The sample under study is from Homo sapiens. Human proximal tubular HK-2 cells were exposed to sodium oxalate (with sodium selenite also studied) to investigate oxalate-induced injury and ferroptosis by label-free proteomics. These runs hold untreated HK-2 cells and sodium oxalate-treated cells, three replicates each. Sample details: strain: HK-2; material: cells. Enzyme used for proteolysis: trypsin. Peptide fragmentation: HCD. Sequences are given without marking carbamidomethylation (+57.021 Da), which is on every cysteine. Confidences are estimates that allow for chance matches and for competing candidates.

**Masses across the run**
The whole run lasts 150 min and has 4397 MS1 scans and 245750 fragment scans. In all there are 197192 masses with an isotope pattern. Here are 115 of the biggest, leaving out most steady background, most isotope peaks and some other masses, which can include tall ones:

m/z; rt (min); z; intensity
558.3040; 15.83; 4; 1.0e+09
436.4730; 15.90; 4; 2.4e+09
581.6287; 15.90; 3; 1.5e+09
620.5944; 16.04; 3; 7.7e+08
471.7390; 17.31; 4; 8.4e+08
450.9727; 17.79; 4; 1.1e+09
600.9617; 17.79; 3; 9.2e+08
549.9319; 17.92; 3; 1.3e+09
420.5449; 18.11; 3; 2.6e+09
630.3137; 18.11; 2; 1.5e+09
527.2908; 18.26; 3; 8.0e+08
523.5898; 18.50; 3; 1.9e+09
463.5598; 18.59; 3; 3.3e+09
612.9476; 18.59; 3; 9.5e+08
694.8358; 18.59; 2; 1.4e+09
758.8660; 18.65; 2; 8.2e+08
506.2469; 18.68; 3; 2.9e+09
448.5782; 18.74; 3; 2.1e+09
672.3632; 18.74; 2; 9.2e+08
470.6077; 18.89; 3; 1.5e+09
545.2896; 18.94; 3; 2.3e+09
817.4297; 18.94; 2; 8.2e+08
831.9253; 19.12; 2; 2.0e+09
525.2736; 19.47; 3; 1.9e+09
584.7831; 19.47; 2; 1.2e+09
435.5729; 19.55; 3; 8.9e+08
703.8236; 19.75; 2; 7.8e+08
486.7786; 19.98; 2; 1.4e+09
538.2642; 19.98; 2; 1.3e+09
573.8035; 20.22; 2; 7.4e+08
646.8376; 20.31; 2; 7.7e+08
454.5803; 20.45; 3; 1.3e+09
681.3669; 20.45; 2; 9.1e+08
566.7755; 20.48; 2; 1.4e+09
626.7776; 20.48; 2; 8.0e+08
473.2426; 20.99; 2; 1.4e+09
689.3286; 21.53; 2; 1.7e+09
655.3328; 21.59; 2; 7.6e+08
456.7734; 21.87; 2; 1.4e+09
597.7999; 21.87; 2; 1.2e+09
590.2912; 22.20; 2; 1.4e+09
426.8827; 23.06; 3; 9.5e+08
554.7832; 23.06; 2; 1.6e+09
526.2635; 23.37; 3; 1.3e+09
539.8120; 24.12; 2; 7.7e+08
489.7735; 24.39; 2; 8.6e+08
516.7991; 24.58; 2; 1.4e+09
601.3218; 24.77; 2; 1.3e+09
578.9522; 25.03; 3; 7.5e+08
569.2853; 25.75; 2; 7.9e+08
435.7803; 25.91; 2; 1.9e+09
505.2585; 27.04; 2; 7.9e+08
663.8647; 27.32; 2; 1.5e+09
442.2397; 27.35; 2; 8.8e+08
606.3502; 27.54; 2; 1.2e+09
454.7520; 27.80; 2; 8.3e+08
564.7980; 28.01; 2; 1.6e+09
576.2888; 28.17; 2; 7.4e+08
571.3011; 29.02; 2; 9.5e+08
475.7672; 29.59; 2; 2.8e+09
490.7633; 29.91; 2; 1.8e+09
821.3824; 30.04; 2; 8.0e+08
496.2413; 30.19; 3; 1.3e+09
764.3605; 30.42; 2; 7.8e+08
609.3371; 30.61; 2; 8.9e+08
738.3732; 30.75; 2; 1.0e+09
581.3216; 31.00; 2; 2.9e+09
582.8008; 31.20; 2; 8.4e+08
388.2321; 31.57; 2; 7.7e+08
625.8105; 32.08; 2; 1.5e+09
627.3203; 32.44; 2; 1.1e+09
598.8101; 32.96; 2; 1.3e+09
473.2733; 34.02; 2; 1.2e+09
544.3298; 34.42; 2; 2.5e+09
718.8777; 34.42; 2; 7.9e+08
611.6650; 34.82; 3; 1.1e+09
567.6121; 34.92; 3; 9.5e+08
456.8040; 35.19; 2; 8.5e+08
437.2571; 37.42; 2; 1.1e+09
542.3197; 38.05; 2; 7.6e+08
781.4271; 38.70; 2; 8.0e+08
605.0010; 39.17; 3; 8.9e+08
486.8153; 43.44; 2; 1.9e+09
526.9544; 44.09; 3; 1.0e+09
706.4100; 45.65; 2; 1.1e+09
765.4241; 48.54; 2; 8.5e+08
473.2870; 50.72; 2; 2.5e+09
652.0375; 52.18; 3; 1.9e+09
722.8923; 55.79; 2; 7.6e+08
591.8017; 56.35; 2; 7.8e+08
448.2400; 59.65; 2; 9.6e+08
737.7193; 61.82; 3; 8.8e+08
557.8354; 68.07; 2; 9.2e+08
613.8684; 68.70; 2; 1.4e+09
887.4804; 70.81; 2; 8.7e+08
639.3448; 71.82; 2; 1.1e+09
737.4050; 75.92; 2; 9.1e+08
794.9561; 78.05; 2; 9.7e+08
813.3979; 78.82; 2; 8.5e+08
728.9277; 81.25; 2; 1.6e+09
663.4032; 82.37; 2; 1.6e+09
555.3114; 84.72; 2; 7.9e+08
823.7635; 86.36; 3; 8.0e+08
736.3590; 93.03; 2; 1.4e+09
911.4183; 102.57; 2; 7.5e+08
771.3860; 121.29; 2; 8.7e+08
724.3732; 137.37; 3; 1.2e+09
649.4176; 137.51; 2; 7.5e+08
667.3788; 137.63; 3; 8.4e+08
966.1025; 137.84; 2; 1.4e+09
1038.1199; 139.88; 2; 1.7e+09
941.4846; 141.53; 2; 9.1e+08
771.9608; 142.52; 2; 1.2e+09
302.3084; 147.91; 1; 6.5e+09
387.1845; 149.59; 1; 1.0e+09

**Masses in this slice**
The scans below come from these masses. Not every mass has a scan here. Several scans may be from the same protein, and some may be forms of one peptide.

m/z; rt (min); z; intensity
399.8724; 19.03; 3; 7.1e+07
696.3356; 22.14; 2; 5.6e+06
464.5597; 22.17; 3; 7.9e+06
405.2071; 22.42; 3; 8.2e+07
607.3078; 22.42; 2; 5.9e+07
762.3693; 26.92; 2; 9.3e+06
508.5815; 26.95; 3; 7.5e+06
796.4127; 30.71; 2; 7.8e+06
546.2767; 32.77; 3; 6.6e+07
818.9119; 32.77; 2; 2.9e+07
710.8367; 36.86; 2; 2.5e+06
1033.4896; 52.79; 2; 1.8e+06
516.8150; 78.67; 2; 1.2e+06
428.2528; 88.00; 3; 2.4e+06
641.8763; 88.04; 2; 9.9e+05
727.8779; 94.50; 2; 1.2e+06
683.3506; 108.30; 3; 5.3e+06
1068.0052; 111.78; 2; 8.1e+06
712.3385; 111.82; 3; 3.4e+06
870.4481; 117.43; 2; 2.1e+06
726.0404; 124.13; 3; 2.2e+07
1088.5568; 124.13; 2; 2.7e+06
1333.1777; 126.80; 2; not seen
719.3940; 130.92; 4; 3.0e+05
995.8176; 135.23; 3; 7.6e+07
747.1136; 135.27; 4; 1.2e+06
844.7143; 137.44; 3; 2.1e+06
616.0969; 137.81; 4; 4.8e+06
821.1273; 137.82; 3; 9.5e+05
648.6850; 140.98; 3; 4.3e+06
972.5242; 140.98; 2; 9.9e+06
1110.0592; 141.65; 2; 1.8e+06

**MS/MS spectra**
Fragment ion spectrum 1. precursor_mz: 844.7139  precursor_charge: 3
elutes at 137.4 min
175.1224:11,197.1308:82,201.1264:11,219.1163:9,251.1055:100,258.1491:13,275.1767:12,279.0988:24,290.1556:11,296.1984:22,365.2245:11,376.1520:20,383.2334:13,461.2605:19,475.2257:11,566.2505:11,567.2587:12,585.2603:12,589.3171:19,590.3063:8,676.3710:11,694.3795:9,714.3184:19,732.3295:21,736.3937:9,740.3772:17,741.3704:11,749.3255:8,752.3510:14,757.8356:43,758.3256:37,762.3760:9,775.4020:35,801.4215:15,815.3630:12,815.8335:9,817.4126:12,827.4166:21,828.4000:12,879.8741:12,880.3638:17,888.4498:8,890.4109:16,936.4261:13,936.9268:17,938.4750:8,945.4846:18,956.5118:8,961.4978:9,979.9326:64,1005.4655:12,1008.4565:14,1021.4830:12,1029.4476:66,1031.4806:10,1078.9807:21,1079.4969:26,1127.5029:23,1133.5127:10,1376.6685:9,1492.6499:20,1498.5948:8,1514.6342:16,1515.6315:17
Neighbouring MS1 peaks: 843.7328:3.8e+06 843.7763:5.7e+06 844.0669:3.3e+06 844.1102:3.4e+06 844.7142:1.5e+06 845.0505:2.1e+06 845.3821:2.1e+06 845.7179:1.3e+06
Peaks accounted for:
275.1767	y2
589.3171	y5
775.4020	y6
890.4109	y7
1133.5127	y9
567.2587	y9++
1492.6499	y12
1029.4476	y17++
1078.9807	y18++
1127.5029	y19++
279.0988	b2
376.1520	b3
475.2257	b4
258.1491	y2-NH3
251.1055	a2
296.1984	int PVV
383.2334	int PVVS
Peptide: DYPVVSIEDPFDQDDWGAWQK and a sodium ion in place of a proton (+21.982 Da), position not fixed by the fragments
Estimated confidence: 40%
From: Alpha-enolase (ENO1, P06733), if the peptide is right

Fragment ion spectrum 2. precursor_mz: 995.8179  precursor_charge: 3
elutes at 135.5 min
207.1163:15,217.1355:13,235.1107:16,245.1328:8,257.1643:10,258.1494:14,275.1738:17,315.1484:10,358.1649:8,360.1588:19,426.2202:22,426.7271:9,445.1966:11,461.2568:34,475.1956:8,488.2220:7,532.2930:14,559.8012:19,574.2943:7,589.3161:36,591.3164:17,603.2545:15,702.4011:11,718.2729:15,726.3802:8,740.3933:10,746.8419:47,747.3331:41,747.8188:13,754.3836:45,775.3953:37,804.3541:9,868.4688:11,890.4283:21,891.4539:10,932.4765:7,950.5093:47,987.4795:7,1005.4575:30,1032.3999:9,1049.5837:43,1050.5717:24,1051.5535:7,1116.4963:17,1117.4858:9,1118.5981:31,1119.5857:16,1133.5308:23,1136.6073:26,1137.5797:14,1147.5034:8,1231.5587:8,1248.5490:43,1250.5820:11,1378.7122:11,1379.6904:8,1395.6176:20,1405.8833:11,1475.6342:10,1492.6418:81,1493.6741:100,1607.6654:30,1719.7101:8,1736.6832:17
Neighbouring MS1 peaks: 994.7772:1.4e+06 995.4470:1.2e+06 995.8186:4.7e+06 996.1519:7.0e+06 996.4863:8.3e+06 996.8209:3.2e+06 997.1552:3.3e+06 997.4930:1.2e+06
Peaks accounted for:
275.1738	y2
461.2568	y3
532.2930	y4
589.3161	y5
775.3953	y6
890.4283	y7
1005.4575	y8
1133.5308	y9
1248.5490	y10
1395.6176	y11
1492.6418	y12
746.8419	y12++
1607.6654	y13
804.3541	y13++
235.1107	b2
591.3164	b5
754.3836	b6
426.2202	b7++
950.5093	b8
1049.5837	b9
1136.6073	b10
1378.7122	b12
257.1643	y2-H2O
258.1494	y2-NH3
1116.4963	y9-NH3
1475.6342	y12-NH3
1719.7101	y14-NH3
574.2943	b5-NH3
932.4765	b8-H2O
1118.5981	b10-H2O
1119.5857	b10-NH3
559.8012	b10-H2O++
207.1163	a2
217.1355	int PF-CO
245.1328	int PF
315.1484	int WQ
358.1649	int IED
360.1588	int DPF
445.1966	int SIED
488.2220	int PFDQ
718.2729	int PFDQDD
Peptide: SFIKDYPVVSIEDPFDQDDWGAWQK
Estimated confidence: 99%
From: Alpha-enolase (ENO1, P06733)

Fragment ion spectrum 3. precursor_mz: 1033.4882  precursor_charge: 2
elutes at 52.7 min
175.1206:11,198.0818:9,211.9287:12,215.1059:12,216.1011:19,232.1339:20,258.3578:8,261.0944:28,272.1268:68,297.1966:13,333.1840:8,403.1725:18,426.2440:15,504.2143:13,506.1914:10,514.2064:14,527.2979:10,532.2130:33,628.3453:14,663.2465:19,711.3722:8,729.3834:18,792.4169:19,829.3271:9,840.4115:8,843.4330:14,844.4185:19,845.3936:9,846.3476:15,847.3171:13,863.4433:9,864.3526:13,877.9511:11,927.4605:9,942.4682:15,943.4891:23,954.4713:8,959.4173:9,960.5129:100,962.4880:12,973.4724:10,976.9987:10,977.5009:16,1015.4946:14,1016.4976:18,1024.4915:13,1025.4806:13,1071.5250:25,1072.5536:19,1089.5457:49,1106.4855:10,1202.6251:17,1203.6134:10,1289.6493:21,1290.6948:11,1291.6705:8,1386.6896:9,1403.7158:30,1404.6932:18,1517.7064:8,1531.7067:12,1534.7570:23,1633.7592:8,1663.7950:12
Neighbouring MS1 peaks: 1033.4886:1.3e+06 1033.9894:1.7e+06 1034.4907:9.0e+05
Peaks accounted for:
232.1339	y2
333.1840	y3
792.4169	y7
863.4433	y8
960.5129	y9
1089.5457	y10
1202.6251	y11
1289.6493	y12
1403.7158	y13
1534.7570	y14
1663.7950	y15
272.1268	b3
403.1725	b4
532.2130	b5
663.2465	b6
1531.7067	b14
215.1059	y2-NH3
943.4891	y9-NH3
1071.5250	y10-H2O
1386.6896	y13-NH3
1517.7064	y14-NH3
514.2064	b5-H2O
847.3171	b8-NH3
959.4173	b9-H2O
504.2143	a5
1024.4915	precursor-H2O++
216.1011	int TN
261.0944	int ME
297.1966	int PAK
Peptide: DGVMEMNSIEPAKETTTNV
Estimated confidence: 99%
From: Solute carrier family 2, facilitated glucose transporter member 3 (SLC2A3, P11169)

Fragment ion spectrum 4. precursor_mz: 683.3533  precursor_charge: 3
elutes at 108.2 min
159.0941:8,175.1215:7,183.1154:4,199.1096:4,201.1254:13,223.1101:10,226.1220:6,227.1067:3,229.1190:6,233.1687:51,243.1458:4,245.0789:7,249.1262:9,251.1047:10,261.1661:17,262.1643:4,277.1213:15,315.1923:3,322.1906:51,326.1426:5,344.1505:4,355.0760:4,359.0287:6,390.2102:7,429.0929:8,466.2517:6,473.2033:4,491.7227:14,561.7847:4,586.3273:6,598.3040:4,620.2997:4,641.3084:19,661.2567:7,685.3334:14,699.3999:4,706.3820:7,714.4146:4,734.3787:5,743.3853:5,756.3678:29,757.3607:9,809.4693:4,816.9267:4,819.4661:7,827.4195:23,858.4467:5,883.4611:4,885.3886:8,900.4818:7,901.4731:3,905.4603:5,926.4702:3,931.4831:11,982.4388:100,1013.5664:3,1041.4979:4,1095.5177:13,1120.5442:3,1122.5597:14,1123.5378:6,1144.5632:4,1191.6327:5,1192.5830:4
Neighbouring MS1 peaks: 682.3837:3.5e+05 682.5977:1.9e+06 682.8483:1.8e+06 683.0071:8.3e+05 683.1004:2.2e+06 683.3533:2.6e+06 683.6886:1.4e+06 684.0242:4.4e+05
Peaks accounted for:
175.1215	y1
322.1906	y2
598.3040	y4
685.3334	y5
756.3678	y6
827.4195	y7
926.4702	y8
1041.4979	y9
706.3820	b6
819.4661	b7
1122.5597	b10
561.7847	b10++
883.4611	y16-H2O++
Peptide: YTDKVVIGMDVAASEFFR
Estimated confidence: 99%
From: Alpha-enolase (ENO1, P06733)

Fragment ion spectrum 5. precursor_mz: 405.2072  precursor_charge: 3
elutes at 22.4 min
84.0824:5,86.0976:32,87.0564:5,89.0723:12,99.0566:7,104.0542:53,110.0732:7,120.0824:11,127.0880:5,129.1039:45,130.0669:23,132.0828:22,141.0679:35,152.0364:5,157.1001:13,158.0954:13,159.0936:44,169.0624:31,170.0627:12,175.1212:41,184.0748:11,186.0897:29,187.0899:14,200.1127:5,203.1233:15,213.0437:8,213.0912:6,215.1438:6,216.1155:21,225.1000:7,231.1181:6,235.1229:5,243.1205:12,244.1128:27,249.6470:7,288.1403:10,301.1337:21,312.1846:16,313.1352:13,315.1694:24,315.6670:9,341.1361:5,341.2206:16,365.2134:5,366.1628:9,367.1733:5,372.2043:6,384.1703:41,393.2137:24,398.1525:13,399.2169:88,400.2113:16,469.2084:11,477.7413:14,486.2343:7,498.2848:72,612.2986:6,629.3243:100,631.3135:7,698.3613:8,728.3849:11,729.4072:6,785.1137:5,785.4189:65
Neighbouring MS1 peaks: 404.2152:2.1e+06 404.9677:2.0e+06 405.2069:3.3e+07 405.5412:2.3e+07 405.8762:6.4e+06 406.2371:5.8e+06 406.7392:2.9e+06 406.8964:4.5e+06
Peaks accounted for:
175.1212	y1
312.1846	y2
399.2169	y3
200.1127	y3++
498.2848	y4
249.6470	y4++
629.3243	y5
315.1694	y5++
785.4189	y7
393.2137	y7++
186.0897	b2
612.2986	y5-NH3
477.7413	y8-NH3++
169.0624	b2-NH3
225.1000	b3-H2O
158.0954	a2
129.1039	int GV-CO
157.1001	int GV
203.1233	int VM-CO
216.1155	int GW-CO
231.1181	int VM
244.1128	int GW
288.1403	int GVM
301.1337	int GWG
87.0564	N immonium
104.0542	M immonium
110.0732	H immonium
159.0936	W immonium
Peptide: ANGWGVMVSHR
Estimated confidence: 99%
From: Alpha-enolase (ENO1, P06733)

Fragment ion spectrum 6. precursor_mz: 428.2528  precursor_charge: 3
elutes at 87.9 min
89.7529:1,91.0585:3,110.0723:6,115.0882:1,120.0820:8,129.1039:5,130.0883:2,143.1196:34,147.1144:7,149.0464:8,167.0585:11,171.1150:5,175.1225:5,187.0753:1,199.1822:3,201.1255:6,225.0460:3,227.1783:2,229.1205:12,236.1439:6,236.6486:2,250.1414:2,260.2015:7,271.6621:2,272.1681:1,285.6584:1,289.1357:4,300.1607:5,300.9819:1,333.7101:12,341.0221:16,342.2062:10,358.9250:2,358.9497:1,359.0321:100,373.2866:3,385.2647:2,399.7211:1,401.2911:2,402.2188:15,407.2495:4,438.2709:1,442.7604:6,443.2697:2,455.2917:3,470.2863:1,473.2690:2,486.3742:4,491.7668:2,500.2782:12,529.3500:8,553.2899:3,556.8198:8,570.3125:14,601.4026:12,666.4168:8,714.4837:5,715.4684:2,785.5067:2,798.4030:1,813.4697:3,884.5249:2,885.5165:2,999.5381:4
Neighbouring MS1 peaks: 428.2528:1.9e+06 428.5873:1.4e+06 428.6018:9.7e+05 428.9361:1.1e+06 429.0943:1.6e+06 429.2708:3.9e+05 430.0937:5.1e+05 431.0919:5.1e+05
Peaks accounted for:
175.1225	y1
401.2911	y3
529.3500	y4
666.4168	y5
333.7101	y5++
813.4697	y6
407.2495	y6++
884.5249	y7
442.7604	y7++
999.5381	y8
500.2782	y8++
556.8198	y9++
171.1150	b2
491.7668	y8-NH3++
143.1196	a2
300.1607	int IDA
342.2062	int IID
110.0723	H immonium
120.0820	F immonium
Peptide: GIIDAFHQIIR
Estimated confidence: 99%
From: Peroxisomal membrane protein PMP34 (SLC25A17, O43808)
Probable second peptide in the scan: CKIPALDLLIK/3 at m/z 428.60, with y1 147.1144, y2 260.2015, b2 289.1357, y3 373.2866, b3 402.2188, b5 570.3125, y6 714.4837

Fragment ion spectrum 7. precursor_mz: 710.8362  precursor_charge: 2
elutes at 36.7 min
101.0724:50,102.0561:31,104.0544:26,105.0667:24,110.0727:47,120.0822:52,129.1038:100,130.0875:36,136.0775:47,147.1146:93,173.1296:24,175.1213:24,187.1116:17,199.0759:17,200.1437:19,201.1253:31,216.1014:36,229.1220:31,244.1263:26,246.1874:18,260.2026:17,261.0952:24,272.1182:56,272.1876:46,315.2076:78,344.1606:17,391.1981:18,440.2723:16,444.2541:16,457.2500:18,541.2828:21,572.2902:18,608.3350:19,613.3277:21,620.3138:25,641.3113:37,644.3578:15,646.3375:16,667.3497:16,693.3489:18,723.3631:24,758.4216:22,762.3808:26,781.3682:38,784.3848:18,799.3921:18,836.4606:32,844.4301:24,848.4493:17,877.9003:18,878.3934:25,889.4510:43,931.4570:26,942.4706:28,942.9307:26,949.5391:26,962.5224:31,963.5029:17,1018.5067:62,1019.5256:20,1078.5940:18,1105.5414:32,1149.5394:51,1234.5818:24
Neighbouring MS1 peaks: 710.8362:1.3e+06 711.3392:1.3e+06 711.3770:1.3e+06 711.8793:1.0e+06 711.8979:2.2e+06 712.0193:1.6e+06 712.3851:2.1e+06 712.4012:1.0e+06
Compared with scan 3, the neutral mass is about 645.30 Da lighter. Shifted by that mass: that scan's y7 to 147.1146 (y1 here), y9 to 315.2076 (y3 here), y12 to 644.3578 (y6 here), y13 to 758.4216 (y7 here), y14 to 889.4510 (y8 here).
Peaks accounted for:
147.1146	y1
315.2076	y3
444.2541	y4
644.3578	y6
758.4216	y7
889.4510	y8
1018.5067	y9
1149.5394	y10
129.1038	y1-H2O
130.0875	y1-NH3
200.1437	y2-H2O
201.1253	y2-NH3
244.1263	a3
102.0561	E immonium
104.0544	M immonium
Peptide: DGVMEMNSIEPAK
Estimated confidence: 99%
From: Solute carrier family 2, facilitated glucose transporter member 3 (SLC2A3, P11169)

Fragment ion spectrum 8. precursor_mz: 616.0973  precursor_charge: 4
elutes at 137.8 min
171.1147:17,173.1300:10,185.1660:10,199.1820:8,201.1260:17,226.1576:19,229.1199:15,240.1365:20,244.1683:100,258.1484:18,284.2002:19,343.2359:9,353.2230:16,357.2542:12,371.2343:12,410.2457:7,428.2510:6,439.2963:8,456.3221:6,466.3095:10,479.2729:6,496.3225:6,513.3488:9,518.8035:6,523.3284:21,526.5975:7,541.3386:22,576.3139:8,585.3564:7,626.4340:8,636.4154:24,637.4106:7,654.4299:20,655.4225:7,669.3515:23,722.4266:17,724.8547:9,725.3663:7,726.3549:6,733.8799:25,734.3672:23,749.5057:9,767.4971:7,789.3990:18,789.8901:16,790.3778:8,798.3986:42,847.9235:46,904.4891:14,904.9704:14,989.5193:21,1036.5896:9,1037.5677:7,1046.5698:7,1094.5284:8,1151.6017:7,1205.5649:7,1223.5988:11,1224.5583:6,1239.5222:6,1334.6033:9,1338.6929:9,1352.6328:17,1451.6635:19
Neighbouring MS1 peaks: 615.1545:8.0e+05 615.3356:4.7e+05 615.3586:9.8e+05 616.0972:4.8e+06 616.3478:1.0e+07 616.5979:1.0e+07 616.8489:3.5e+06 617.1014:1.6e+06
Peaks accounted for:
244.1683	y2
357.2542	y3
585.3564	y5
722.4266	y6
1036.5896	y8
518.8035	y8++
1151.6017	y9
576.3139	y9++
669.3515	y11++
733.8799	y12++
798.3986	y13++
847.9235	y14++
904.4891	y15++
989.5193	y17++
171.1147	b2
258.1484	b3
371.2343	b4
541.3386	b6
654.4299	b7
767.4971	b8
226.1576	y2-H2O
724.8547	y12-H2O++
725.3663	y12-NH3++
789.3990	y13-H2O++
789.8901	y13-NH3++
1037.5677	y18-NH3++
240.1365	b3-H2O
353.2230	b4-H2O
466.3095	b5-H2O
523.3284	b6-H2O
636.4154	b7-H2O
749.5057	b8-H2O
343.2359	a4
173.1300	int SL-CO
201.1260	int SL
229.1199	int VE
284.2002	int LIG
Peptide: LGSLIGLIVEEGEDWKHVEIPK
Estimated confidence: 98%
From: Pyruvate dehydrogenase protein X component, mitochondrial (PDHX, O00330)

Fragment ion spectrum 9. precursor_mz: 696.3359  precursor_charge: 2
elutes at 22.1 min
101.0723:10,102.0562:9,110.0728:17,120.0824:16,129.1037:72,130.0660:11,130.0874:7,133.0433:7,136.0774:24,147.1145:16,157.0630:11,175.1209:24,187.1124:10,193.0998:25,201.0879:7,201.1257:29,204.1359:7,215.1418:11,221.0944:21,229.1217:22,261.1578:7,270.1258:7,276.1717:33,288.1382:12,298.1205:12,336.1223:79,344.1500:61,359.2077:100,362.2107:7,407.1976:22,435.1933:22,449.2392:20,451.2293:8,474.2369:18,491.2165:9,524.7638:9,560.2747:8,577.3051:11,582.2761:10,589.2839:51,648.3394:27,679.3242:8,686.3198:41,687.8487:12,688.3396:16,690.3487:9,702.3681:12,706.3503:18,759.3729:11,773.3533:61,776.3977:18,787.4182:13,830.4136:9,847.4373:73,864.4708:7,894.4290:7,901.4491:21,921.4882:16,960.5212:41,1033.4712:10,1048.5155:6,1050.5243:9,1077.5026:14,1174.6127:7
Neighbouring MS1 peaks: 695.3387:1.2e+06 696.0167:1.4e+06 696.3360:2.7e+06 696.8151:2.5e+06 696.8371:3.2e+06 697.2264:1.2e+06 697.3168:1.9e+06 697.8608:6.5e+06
Peaks accounted for:
175.1209	y1
359.2077	y3
474.2369	y4
686.3198	y6
773.3533	y7
901.4491	y8
451.2293	y8++
1048.5155	y9
524.7638	y9++
582.2761	y10++
229.1217	b2
344.1500	b3
491.2165	b4
706.3503	b6
688.3396	b6-H2O
201.1257	a2
120.0824	F immonium
Peptide: DLDFKSPDDPSR
Estimated confidence: 99%
From: Alpha-enolase (ENO1, P06733)

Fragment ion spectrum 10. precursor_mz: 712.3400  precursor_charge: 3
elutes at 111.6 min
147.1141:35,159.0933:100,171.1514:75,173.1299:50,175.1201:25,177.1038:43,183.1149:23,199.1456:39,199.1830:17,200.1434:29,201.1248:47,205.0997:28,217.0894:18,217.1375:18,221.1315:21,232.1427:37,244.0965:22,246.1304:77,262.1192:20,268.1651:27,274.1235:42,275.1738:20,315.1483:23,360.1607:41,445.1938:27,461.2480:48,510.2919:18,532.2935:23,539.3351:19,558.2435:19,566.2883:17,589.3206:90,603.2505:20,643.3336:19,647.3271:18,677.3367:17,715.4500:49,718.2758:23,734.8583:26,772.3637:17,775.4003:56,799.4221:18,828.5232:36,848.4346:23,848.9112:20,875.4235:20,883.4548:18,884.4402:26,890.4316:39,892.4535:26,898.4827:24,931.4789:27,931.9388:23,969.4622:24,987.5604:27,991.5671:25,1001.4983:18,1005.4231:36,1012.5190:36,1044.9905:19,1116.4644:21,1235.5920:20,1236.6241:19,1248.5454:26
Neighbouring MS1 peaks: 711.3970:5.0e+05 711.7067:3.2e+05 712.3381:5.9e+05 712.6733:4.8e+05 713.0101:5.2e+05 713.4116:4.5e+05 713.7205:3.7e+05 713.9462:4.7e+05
Against scan 2, this peptide measures about 850.43 Da lighter. Shared peaks include scan 2's y2, y3, y4, y5, y6, y7 and y10. Shifted by that mass: that scan's b9 to 199.1456 (b2 here).
Peaks accounted for:
147.1141	y1
275.1738	y2
461.2480	y3
532.2935	y4
589.3206	y5
775.4003	y6
890.4316	y7
1005.4231	y8
1248.5454	y10
199.1456	b2
643.3336	b6
1116.4644	y9-NH3
558.2435	y9-H2O++
268.1651	b3-H2O
510.2919	b5-H2O
171.1514	a2
315.1483	int WGA
360.1607	int DPF
445.1938	int SIED
603.2505	int PFDQD
718.2758	int PFDQDD
159.0933	W immonium
Peptide: VVSIEDPFDQDDWGAWQK
Estimated confidence: 99%
From: Alpha-enolase (ENO1, P06733)

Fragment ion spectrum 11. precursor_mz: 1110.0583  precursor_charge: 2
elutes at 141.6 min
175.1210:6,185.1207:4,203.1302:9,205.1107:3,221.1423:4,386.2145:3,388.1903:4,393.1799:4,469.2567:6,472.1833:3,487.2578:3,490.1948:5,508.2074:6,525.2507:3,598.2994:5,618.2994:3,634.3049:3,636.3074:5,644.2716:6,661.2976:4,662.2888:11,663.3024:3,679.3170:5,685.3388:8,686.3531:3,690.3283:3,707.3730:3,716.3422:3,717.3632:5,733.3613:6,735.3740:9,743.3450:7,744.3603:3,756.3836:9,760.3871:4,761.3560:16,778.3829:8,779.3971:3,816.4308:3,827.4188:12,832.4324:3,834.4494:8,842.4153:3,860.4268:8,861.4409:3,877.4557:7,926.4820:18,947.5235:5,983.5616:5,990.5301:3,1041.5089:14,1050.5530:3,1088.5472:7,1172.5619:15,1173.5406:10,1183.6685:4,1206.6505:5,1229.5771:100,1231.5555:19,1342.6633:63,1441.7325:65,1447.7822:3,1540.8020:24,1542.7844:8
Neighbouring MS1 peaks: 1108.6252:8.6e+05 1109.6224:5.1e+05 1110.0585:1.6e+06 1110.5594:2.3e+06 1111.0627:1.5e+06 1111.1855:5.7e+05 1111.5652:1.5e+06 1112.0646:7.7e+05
Against scan 4, the neutral mass is about 171.06 Da heavier. Shared peaks include that scan's y1, y4, y5, y6, y7, y8 and y9. Shifted by that mass: that scan's b6 to 877.4557 (b8 here), b7 to 990.5301 (b9 here).
Peaks accounted for:
175.1210	y1
469.2567	y3
598.2994	y4
685.3388	y5
756.3836	y6
827.4188	y7
926.4820	y8
1041.5089	y9
1172.5619	y10
1229.5771	y11
1342.6633	y12
1441.7325	y13
1540.8020	y14
393.1799	b4
508.2074	b5
679.3170	b6
778.3829	b7
877.4557	b8
990.5301	b9
490.1948	b5-H2O
661.2976	b6-H2O
662.2888	b6-NH3
761.3560	b7-NH3
860.4268	b8-NH3
388.1903	int TDK(carb)
487.2578	int TDK(carb)V
Peptide: AGYTDK(carb)VVIGMDVAASEFFR
Estimated confidence: 90%
From: Alpha-enolase (ENO1, P06733)

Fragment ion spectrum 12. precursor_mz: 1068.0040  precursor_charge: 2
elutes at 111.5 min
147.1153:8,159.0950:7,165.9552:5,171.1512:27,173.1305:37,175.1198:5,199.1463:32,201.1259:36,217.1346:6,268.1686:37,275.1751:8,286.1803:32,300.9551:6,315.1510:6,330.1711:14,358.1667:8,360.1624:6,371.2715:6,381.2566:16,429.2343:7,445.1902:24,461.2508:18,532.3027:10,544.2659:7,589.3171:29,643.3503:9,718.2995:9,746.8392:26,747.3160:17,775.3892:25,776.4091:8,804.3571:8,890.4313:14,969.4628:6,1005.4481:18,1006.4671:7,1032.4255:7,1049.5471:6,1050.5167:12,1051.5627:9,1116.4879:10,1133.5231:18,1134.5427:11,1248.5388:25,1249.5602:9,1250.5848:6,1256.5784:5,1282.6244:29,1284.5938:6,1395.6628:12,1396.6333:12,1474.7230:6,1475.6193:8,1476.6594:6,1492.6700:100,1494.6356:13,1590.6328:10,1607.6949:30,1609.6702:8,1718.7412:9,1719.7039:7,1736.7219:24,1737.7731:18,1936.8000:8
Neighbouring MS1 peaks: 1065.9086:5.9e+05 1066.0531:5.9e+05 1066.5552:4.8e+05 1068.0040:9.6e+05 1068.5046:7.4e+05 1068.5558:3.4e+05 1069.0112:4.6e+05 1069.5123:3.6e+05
Same neutral mass as scan 10, in a different charge state and at about the same time. Recurring here: scan 10's y1, y2, y3, y4, y5, y6, y7 and y10.
Peaks accounted for:
147.1153	y1
275.1751	y2
461.2508	y3
532.3027	y4
589.3171	y5
775.3892	y6
890.4313	y7
1005.4481	y8
1133.5231	y9
1248.5388	y10
1492.6700	y12
746.8392	y12++
1607.6949	y13
804.3571	y13++
1736.7219	y14
199.1463	b2
286.1803	b3
643.3503	b6
1116.4879	y9-NH3
1475.6193	y12-NH3
1590.6328	y13-NH3
1718.7412	y14-H2O
1719.7039	y14-NH3
268.1686	b3-H2O
381.2566	b4-H2O
171.1512	a2
173.1305	int SI-CO
201.1259	int SI
315.1510	int WQ
330.1711	int SIE
358.1667	int IED
360.1624	int DPF
159.0950	W immonium
Peptide: VVSIEDPFDQDDWGAWQK
Estimated confidence: 99%
From: Alpha-enolase (ENO1, P06733)

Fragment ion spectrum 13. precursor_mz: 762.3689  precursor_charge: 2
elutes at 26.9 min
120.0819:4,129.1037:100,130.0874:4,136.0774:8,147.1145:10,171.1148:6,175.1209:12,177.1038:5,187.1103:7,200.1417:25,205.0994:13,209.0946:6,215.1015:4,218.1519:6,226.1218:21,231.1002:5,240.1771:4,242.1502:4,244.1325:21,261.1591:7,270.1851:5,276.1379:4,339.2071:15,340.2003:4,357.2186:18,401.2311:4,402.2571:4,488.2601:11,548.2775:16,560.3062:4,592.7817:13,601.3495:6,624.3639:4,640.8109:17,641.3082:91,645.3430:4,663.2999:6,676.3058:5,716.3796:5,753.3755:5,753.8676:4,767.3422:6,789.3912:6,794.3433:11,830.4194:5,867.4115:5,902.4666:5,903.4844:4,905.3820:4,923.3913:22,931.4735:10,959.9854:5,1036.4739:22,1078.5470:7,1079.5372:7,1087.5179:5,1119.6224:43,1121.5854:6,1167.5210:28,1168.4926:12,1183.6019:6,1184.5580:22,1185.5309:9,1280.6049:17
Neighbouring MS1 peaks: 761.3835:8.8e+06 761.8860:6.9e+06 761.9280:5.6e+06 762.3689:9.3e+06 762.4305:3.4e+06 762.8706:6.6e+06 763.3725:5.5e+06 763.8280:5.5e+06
Peaks accounted for:
147.1145	y1
261.1591	y2
548.2775	y5
663.2999	y6
794.3433	y7
923.3913	y8
1036.4739	y9
1167.5210	y10
1280.6049	y11
640.8109	y11++
244.1325	b2
357.2186	b3
488.2601	b4
601.3495	b5
129.1037	y1-H2O
130.0874	y1-NH3
905.3820	y8-H2O
226.1218	b2-H2O
339.2071	b3-H2O
Peptide: DKLMIEMDGTENK
Estimated confidence: 99%
From: Alpha-enolase (ENO1, P06733)

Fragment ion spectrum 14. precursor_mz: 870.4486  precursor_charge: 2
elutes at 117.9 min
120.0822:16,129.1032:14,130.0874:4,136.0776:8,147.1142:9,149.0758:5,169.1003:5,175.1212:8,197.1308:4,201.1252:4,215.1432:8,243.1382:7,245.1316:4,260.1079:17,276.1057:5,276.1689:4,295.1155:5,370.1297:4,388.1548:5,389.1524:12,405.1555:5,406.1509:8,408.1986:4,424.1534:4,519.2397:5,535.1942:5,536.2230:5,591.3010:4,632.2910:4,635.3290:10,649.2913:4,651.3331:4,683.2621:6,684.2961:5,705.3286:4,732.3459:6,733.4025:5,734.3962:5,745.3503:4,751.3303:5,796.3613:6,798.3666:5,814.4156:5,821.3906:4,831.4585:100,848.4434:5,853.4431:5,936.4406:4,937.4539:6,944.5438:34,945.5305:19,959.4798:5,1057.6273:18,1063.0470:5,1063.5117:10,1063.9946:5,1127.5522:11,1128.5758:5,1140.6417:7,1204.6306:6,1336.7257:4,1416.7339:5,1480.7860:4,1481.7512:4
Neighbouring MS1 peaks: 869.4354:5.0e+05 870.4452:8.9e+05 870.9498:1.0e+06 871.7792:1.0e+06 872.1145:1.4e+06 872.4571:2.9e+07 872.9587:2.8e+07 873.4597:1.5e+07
Peaks accounted for:
175.1212	y1
635.3290	y6
734.3962	y7
831.4585	y8
944.5438	y9
1057.6273	y10
1480.7860	y13
260.1079	b2
389.1524	b3
536.2230	b4
683.2621	b5
814.4156	y8-NH3
732.3459	b6-CH4SO
197.1308	int PV
295.1155	int FM(ox)
408.1986	int FM(ox)I
120.0822	F immonium
Peptide: MQEFM(ox)ILPVGAANFR
Estimated confidence: 99%
From: Alpha-enolase (ENO1, P06733)

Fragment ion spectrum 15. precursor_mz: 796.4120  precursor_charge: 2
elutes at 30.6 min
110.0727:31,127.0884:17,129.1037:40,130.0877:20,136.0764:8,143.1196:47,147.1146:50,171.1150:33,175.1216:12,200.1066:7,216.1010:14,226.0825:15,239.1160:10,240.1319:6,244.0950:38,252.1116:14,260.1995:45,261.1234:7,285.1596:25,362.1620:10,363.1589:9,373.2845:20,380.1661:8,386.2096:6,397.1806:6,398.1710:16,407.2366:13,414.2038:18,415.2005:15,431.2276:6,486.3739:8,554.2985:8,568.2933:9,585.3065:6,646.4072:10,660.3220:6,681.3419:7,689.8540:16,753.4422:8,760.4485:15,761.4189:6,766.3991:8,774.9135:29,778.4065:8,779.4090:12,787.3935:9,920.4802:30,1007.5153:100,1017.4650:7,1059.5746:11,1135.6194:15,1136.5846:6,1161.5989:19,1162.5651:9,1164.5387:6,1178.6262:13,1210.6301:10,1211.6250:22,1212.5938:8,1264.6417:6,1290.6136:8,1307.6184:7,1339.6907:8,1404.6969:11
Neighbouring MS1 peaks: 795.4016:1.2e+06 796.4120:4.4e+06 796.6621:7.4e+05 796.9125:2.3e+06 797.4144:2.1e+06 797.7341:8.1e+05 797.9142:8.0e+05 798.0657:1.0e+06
Peaks accounted for:
147.1146	y1
260.1995	y2
373.2845	y3
486.3739	y4
646.4072	y5
760.4485	y6
920.4802	y7
1007.5153	y8
1178.6262	y9
171.1150	b2
285.1596	b3
414.2038	b4
585.3065	b5
129.1037	y1-H2O
130.0877	y1-NH3
1161.5989	y9-NH3
397.1806	b4-NH3
143.1196	a2
386.2096	a4
216.1010	int NE-CO
244.0950	int NE
415.2005	int NEK(carb)
Peptide: AVNEK(carb)SCNCLLLK
Estimated confidence: 90%
From: Alpha-enolase (ENO1, P06733)

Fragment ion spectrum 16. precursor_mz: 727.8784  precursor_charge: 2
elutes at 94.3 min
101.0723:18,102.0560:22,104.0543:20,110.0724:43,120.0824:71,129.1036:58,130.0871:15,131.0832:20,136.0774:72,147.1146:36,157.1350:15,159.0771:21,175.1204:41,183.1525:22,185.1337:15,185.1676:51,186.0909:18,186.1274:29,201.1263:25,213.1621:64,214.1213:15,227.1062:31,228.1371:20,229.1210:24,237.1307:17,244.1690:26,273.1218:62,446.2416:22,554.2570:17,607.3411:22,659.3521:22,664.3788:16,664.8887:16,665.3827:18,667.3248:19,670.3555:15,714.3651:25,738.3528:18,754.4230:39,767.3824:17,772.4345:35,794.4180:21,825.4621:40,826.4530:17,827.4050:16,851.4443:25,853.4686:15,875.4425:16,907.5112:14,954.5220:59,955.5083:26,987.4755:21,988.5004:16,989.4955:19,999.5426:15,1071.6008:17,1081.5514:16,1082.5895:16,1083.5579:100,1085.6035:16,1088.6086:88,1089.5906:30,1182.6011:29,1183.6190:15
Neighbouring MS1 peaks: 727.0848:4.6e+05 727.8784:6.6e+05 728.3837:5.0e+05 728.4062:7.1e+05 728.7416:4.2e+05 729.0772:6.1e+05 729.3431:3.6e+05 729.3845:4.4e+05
Peaks accounted for:
175.1204	y1
754.4230	y6
825.4621	y7
954.5220	y8
1083.5579	y9
1182.6011	y10
159.0771	b2
273.1218	b3
131.0832	a2
102.0560	E immonium
120.0824	F immonium
Peptide: SANVEEAFFTLAR
Estimated confidence: 99%
From: Ras-related protein Rab-8B (RAB8B, Q92930)

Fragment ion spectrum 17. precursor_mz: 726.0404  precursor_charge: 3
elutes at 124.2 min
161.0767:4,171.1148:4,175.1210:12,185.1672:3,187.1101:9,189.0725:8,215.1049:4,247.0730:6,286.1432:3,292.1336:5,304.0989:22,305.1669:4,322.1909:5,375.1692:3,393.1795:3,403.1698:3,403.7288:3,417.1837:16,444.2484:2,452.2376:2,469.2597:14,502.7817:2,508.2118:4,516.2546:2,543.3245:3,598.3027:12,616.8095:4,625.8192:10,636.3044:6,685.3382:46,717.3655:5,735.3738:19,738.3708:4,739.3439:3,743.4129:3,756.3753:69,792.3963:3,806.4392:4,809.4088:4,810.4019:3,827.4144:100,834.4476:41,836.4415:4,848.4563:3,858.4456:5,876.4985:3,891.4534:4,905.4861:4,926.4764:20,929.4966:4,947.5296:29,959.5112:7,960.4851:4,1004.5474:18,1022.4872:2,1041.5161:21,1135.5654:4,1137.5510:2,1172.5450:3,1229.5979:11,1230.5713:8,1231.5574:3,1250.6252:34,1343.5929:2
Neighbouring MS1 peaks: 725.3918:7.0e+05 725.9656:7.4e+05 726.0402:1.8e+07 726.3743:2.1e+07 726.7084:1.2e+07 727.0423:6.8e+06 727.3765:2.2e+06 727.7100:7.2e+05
Relative to scan 11, the neutral mass is about 43.00 Da lighter. Recurring here: scan 11's y4, y5, y6, y7, y8, y9, y10 and y11. Shifted by that mass: that scan's b6 to 636.3044, b7 to 735.3738, b8 to 834.4476, b9 to 947.5296.
Peaks accounted for:
175.1210	y1
322.1909	y2
469.2597	y3
598.3027	y4
685.3382	y5
756.3753	y6
827.4144	y7
926.4764	y8
1041.5161	y9
1172.5450	y10
1229.5979	y11
292.1336	b3
393.1795	b4
508.2118	b5
636.3044	b6
735.3738	b7
834.4476	b8
947.5296	b9
1004.5474	b10
502.7817	b10++
1250.6252	b12
625.8192	b12++
305.1669	y2-NH3
452.2376	y3-NH3
738.3708	y6-H2O
739.3439	y6-NH3
809.4088	y7-H2O
810.4019	y7-NH3
375.1692	b4-H2O
717.3655	b7-H2O
616.8095	b12-H2O++
161.0767	int GM-CO
171.1148	int IG
187.1101	int DV-CO
189.0725	int GM
215.1049	int DV
286.1432	int DVA
304.0989	int GMD
403.1698	int GMDV
417.1837	int IGMD
444.2484	int TDKV
Peptide: AGYTDKVVIGMDVAASEFFR
Estimated confidence: 99%
From: Alpha-enolase (ENO1, P06733)

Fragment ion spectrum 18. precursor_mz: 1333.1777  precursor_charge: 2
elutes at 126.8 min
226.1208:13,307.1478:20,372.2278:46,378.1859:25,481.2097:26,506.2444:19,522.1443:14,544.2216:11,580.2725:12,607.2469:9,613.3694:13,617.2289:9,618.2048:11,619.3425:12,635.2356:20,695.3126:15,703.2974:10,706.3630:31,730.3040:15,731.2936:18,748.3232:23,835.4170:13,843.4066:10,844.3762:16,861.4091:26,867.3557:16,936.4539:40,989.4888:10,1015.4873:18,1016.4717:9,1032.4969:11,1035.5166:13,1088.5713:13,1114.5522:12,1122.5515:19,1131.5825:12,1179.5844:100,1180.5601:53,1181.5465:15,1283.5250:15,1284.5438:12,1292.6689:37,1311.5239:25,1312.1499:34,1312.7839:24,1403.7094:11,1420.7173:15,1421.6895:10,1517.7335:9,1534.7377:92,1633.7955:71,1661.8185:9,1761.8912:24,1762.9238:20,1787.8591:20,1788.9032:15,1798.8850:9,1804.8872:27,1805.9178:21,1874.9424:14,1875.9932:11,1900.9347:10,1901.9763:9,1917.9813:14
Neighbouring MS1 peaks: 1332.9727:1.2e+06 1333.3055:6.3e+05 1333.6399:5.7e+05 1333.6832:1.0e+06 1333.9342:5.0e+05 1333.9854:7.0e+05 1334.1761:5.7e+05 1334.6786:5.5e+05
Peaks accounted for:
307.1478	y2
378.1859	y3
506.2444	y4
706.3630	y6
835.4170	y7
936.4539	y8
1035.5166	y9
1122.5515	y10
1179.5844	y11
1292.6689	y12
1420.7173	y13
1534.7377	y14
1633.7955	y15
1804.8872	y16
1917.9813	y17
522.1443	b4
635.2356	b5
748.3232	b6
861.4091	b7
1032.4969	b8
1131.5825	b9
1403.7094	y13-NH3
1517.7335	y14-NH3
617.2289	b5-H2O
618.2048	b5-NH3
730.3040	b6-H2O
731.2936	b6-NH3
843.4066	b7-H2O
844.3762	b7-NH3
1015.4873	b8-NH3
1114.5522	b9-NH3
Peptide: SCNCLLLK(carb)VNQIGSVTESLQACK
Estimated confidence: 90%
From: Alpha-enolase (ENO1, P06733)

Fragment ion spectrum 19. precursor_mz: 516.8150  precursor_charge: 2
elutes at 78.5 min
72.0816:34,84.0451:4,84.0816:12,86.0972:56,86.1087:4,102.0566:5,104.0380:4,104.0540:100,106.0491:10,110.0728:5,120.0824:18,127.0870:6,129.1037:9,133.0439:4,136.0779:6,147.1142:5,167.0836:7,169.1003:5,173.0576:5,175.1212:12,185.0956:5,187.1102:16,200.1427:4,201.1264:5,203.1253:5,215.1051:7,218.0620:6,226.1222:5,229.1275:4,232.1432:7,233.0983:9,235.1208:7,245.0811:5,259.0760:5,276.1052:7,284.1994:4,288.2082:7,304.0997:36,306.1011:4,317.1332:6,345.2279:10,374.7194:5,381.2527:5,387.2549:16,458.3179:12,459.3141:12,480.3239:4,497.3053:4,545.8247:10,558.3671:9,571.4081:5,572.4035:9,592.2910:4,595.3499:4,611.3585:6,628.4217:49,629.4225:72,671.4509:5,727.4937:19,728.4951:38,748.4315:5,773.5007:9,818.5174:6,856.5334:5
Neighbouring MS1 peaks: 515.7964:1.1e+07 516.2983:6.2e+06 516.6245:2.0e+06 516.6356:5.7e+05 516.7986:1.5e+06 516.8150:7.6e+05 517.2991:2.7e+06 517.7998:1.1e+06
Peaks accounted for:
147.1142	y1
558.3671	y6
671.4509	y7
818.5174	y8
215.1051	b2
129.1037	y1-H2O
200.1427	y2-H2O
201.1264	y2-NH3
187.1102	a2
284.1994	int IIG
72.0816	V immonium
84.0816	K-NH3 immonium
86.0972	L/I immonium
120.0824	F immonium
Peptide: DVFIIGAVAK
Estimated confidence: 45%
From: Peroxisomal membrane protein PMP34 (SLC25A17, O43808), if the peptide is right

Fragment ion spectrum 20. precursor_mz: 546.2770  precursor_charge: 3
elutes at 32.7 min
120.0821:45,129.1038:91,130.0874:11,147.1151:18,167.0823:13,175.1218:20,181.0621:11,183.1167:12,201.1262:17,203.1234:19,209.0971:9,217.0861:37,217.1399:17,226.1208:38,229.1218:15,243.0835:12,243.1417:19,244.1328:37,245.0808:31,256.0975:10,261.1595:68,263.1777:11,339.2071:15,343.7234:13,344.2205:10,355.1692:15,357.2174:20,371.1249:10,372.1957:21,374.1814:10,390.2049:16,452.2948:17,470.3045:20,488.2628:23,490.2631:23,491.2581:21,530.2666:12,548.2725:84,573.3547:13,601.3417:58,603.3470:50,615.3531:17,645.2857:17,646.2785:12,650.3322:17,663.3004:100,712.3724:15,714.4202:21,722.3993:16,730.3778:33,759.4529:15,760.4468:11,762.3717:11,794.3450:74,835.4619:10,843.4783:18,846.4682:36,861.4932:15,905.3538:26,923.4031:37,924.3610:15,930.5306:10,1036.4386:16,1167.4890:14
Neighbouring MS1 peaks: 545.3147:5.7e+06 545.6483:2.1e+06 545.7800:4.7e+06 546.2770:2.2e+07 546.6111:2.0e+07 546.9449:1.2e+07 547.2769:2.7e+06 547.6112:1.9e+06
Compared with scan 13, this peptide measures about 113.09 Da heavier. Recurring here: scan 13's y1, y2, y5, y6, y7 and y8. Shifted by that mass: that scan's b2 to 357.2174 (b3 here), b3 to 470.3045 (b4 here), b4 to 601.3417 (b5 here), b5 to 714.4202 (b6 here).
Peaks accounted for:
147.1151	y1
261.1595	y2
390.2049	y3
491.2581	y4
548.2725	y5
663.3004	y6
794.3450	y7
923.4031	y8
762.3717	y13++
229.1218	b2
357.2174	b3
470.3045	b4
601.3417	b5
714.4202	b6
843.4783	b7
129.1038	y1-H2O
130.0874	y1-NH3
244.1328	y2-NH3
372.1957	y3-H2O
530.2666	y5-H2O
645.2857	y6-H2O
646.2785	y6-NH3
339.2071	b3-H2O
452.2948	b4-H2O
201.1262	a2
573.3547	a5
374.1814	int MIE
488.2628	int DKLM
Peptide: IDKLMIEMDGTENK
Estimated confidence: 99%
From: Alpha-enolase (ENO1, P06733)

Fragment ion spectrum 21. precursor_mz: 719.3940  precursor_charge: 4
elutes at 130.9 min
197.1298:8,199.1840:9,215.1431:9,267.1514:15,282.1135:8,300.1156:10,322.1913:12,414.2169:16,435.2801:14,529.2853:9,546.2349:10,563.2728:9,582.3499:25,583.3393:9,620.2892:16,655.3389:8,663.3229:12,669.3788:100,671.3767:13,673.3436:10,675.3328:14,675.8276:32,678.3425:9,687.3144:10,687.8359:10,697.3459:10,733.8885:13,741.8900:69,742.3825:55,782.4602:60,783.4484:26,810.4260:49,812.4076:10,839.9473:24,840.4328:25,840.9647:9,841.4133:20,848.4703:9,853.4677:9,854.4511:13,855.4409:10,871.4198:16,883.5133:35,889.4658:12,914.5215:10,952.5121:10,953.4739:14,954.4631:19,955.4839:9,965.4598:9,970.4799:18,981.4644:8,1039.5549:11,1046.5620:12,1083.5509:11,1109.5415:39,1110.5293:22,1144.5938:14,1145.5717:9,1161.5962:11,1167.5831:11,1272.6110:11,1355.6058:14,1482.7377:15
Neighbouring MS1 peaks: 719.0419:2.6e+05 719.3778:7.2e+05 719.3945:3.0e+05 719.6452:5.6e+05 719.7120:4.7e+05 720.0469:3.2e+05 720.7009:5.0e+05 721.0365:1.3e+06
Peaks accounted for:
954.4631	y10
1167.5831	y12
1482.7377	y15
741.8900	y15++
839.9473	y17++
655.3389	b7
742.3825	b8
871.4198	b9
970.4799	b10
1083.5509	b11
953.4739	b10-NH3
Peptide: IADLAGNSEVILPVPAFNVINGGSHAGNK
Estimated confidence: 80%
From: Alpha-enolase (ENO1, P06733), if the peptide is right

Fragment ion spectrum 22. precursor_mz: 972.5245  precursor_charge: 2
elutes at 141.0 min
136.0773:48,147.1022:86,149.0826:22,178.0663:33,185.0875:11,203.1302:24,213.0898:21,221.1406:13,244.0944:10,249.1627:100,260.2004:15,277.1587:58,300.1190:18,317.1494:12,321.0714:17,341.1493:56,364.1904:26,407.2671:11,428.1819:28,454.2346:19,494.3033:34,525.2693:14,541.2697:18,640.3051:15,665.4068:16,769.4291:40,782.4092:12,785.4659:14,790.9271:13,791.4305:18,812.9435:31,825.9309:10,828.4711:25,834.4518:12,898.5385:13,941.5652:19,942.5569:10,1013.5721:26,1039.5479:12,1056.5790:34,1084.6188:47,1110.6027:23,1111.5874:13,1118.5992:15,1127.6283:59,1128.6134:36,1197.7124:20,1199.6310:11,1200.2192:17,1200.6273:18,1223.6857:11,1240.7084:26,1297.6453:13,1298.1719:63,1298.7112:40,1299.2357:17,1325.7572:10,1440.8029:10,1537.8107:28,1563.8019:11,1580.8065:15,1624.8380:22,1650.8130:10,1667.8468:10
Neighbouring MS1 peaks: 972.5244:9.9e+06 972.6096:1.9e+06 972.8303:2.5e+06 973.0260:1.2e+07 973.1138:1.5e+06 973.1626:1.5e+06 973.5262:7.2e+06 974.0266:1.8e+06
Peaks accounted for:
260.2004	y2
407.2671	y3
494.3033	y4
665.4068	y5
828.4711	y6
941.5652	y7
1056.5790	y8
1127.6283	y9
1240.7084	y10
790.9271	y13++
834.4518	y14++
277.1587	b2
364.1904	b3
1039.5479	y8-NH3
1110.6027	y9-NH3
1223.6857	y10-NH3
1563.8019	y13-NH3
782.4092	y13-NH3++
825.9309	y14-NH3++
249.1627	a2
341.1493	int PDQ
428.1819	int SPDQ
454.2346	int PDQL
525.2693	int PDQLA
640.3051	int PDQLAD
136.0773	Y immonium
791.4305	y13++ isotope
Peptide: YISPDQLADLYK(carb)SFIK
Estimated confidence: 90%
From: Alpha-enolase (ENO1, P06733)

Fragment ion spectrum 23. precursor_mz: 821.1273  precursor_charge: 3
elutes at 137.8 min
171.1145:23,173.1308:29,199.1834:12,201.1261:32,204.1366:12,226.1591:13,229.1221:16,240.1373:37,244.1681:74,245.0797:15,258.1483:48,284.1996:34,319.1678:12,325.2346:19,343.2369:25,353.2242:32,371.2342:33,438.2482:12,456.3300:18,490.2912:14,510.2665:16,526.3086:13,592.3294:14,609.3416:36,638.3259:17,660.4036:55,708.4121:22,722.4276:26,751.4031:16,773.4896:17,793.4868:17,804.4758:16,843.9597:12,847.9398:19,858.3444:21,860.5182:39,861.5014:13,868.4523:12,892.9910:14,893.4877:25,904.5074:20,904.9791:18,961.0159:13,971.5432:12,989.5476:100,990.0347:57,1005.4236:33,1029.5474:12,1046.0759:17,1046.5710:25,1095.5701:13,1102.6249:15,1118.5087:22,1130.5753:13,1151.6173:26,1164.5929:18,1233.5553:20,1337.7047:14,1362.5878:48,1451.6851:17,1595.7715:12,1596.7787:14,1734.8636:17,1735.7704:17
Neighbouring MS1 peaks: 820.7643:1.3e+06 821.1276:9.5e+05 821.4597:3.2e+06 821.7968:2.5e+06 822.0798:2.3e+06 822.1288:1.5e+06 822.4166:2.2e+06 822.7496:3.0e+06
Same neutral mass as scan 8, in a different charge state and at about the same time. Shared peaks include that scan's b2, b3, b4, y2, y6, y9 and y14++.
Peaks accounted for:
244.1681	y2
722.4276	y6
1151.6173	y9
1337.7047	y11
1595.7715	y13
847.9398	y14++
961.0159	y16++
989.5476	y17++
1046.0759	y18++
1102.6249	y19++
171.1145	b2
258.1483	b3
371.2342	b4
226.1591	y2-H2O
240.1373	b3-H2O
353.2242	b4-H2O
343.2369	a4
284.1996	int LIG
1046.5710	y18++ isotope
1596.7787	y13 isotope
Peptide: LGSLIGLIVEEGEDWKHVEIPK
Estimated confidence: 90%
From: Pyruvate dehydrogenase protein X component, mitochondrial (PDHX, O00330)

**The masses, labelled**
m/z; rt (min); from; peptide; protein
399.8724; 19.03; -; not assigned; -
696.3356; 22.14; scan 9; DLDFKSPDDPSR; ENO1
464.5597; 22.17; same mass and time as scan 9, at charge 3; DLDFKSPDDPSR; ENO1
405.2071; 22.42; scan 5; ANGWGVMVSHR; ENO1
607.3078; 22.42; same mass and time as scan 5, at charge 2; ANGWGVMVSHR; ENO1
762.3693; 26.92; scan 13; DKLMIEMDGTENK; ENO1
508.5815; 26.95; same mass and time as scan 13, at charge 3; DKLMIEMDGTENK; ENO1
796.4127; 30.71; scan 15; AVNEK(carb)SCNCLLLK; ENO1
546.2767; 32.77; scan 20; IDKLMIEMDGTENK; ENO1
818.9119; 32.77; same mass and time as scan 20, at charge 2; IDKLMIEMDGTENK; ENO1
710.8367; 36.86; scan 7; DGVMEMNSIEPAK; SLC2A3
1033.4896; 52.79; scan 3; DGVMEMNSIEPAKETTTNV; SLC2A3
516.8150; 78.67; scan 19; DVFIIGAVAK (only a guess); SLC25A17, if the peptide is right
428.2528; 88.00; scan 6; GIIDAFHQIIR; SLC25A17
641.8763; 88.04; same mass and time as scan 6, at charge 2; GIIDAFHQIIR; SLC25A17
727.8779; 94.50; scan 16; SANVEEAFFTLAR; RAB8B
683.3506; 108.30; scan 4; YTDKVVIGMDVAASEFFR; ENO1
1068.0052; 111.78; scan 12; VVSIEDPFDQDDWGAWQK; ENO1
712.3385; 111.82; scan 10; VVSIEDPFDQDDWGAWQK; ENO1
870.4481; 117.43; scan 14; MQEFM(ox)ILPVGAANFR; ENO1
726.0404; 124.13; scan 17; AGYTDKVVIGMDVAASEFFR; ENO1
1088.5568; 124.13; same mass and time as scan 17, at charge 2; AGYTDKVVIGMDVAASEFFR; ENO1
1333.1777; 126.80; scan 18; SCNCLLLK(carb)VNQIGSVTESLQACK; ENO1
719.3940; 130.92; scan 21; IADLAGNSEVILPVPAFNVINGGSHAGNK (uncertain); ENO1, if the peptide is right
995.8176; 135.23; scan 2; SFIKDYPVVSIEDPFDQDDWGAWQK; ENO1
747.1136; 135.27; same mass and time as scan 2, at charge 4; SFIKDYPVVSIEDPFDQDDWGAWQK; ENO1
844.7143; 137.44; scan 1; DYPVVSIEDPFDQDDWGAWQK with a sodium ion in place of a proton (+21.982 Da); the site is not settled (only a guess); ENO1, if the peptide is right
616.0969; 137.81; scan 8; LGSLIGLIVEEGEDWKHVEIPK; PDHX
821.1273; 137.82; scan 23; LGSLIGLIVEEGEDWKHVEIPK; PDHX
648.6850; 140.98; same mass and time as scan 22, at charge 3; YISPDQLADLYK(carb)SFIK; ENO1
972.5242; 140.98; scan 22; YISPDQLADLYK(carb)SFIK; ENO1
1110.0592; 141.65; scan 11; AGYTDK(carb)VVIGMDVAASEFFR; ENO1

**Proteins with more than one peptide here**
- Scans 2, 4, 5, 9, 10, 11, 12, 13, 14, 15, 17, 18, 20 and 22: 12 peptides of Alpha-enolase (ENO1, P06733). These scans cover residues 90-103, 165-179, 234-253, 258-306, 331-358 and 362-372 of its 434 residues. Scans 1 and 21 may belong here too.
- Scans 3 and 7: 2 peptides of Solute carrier family 2, facilitated glucose transporter member 3 (SLC2A3, P11169). These scans cover residues 478-496 of its 496 residues.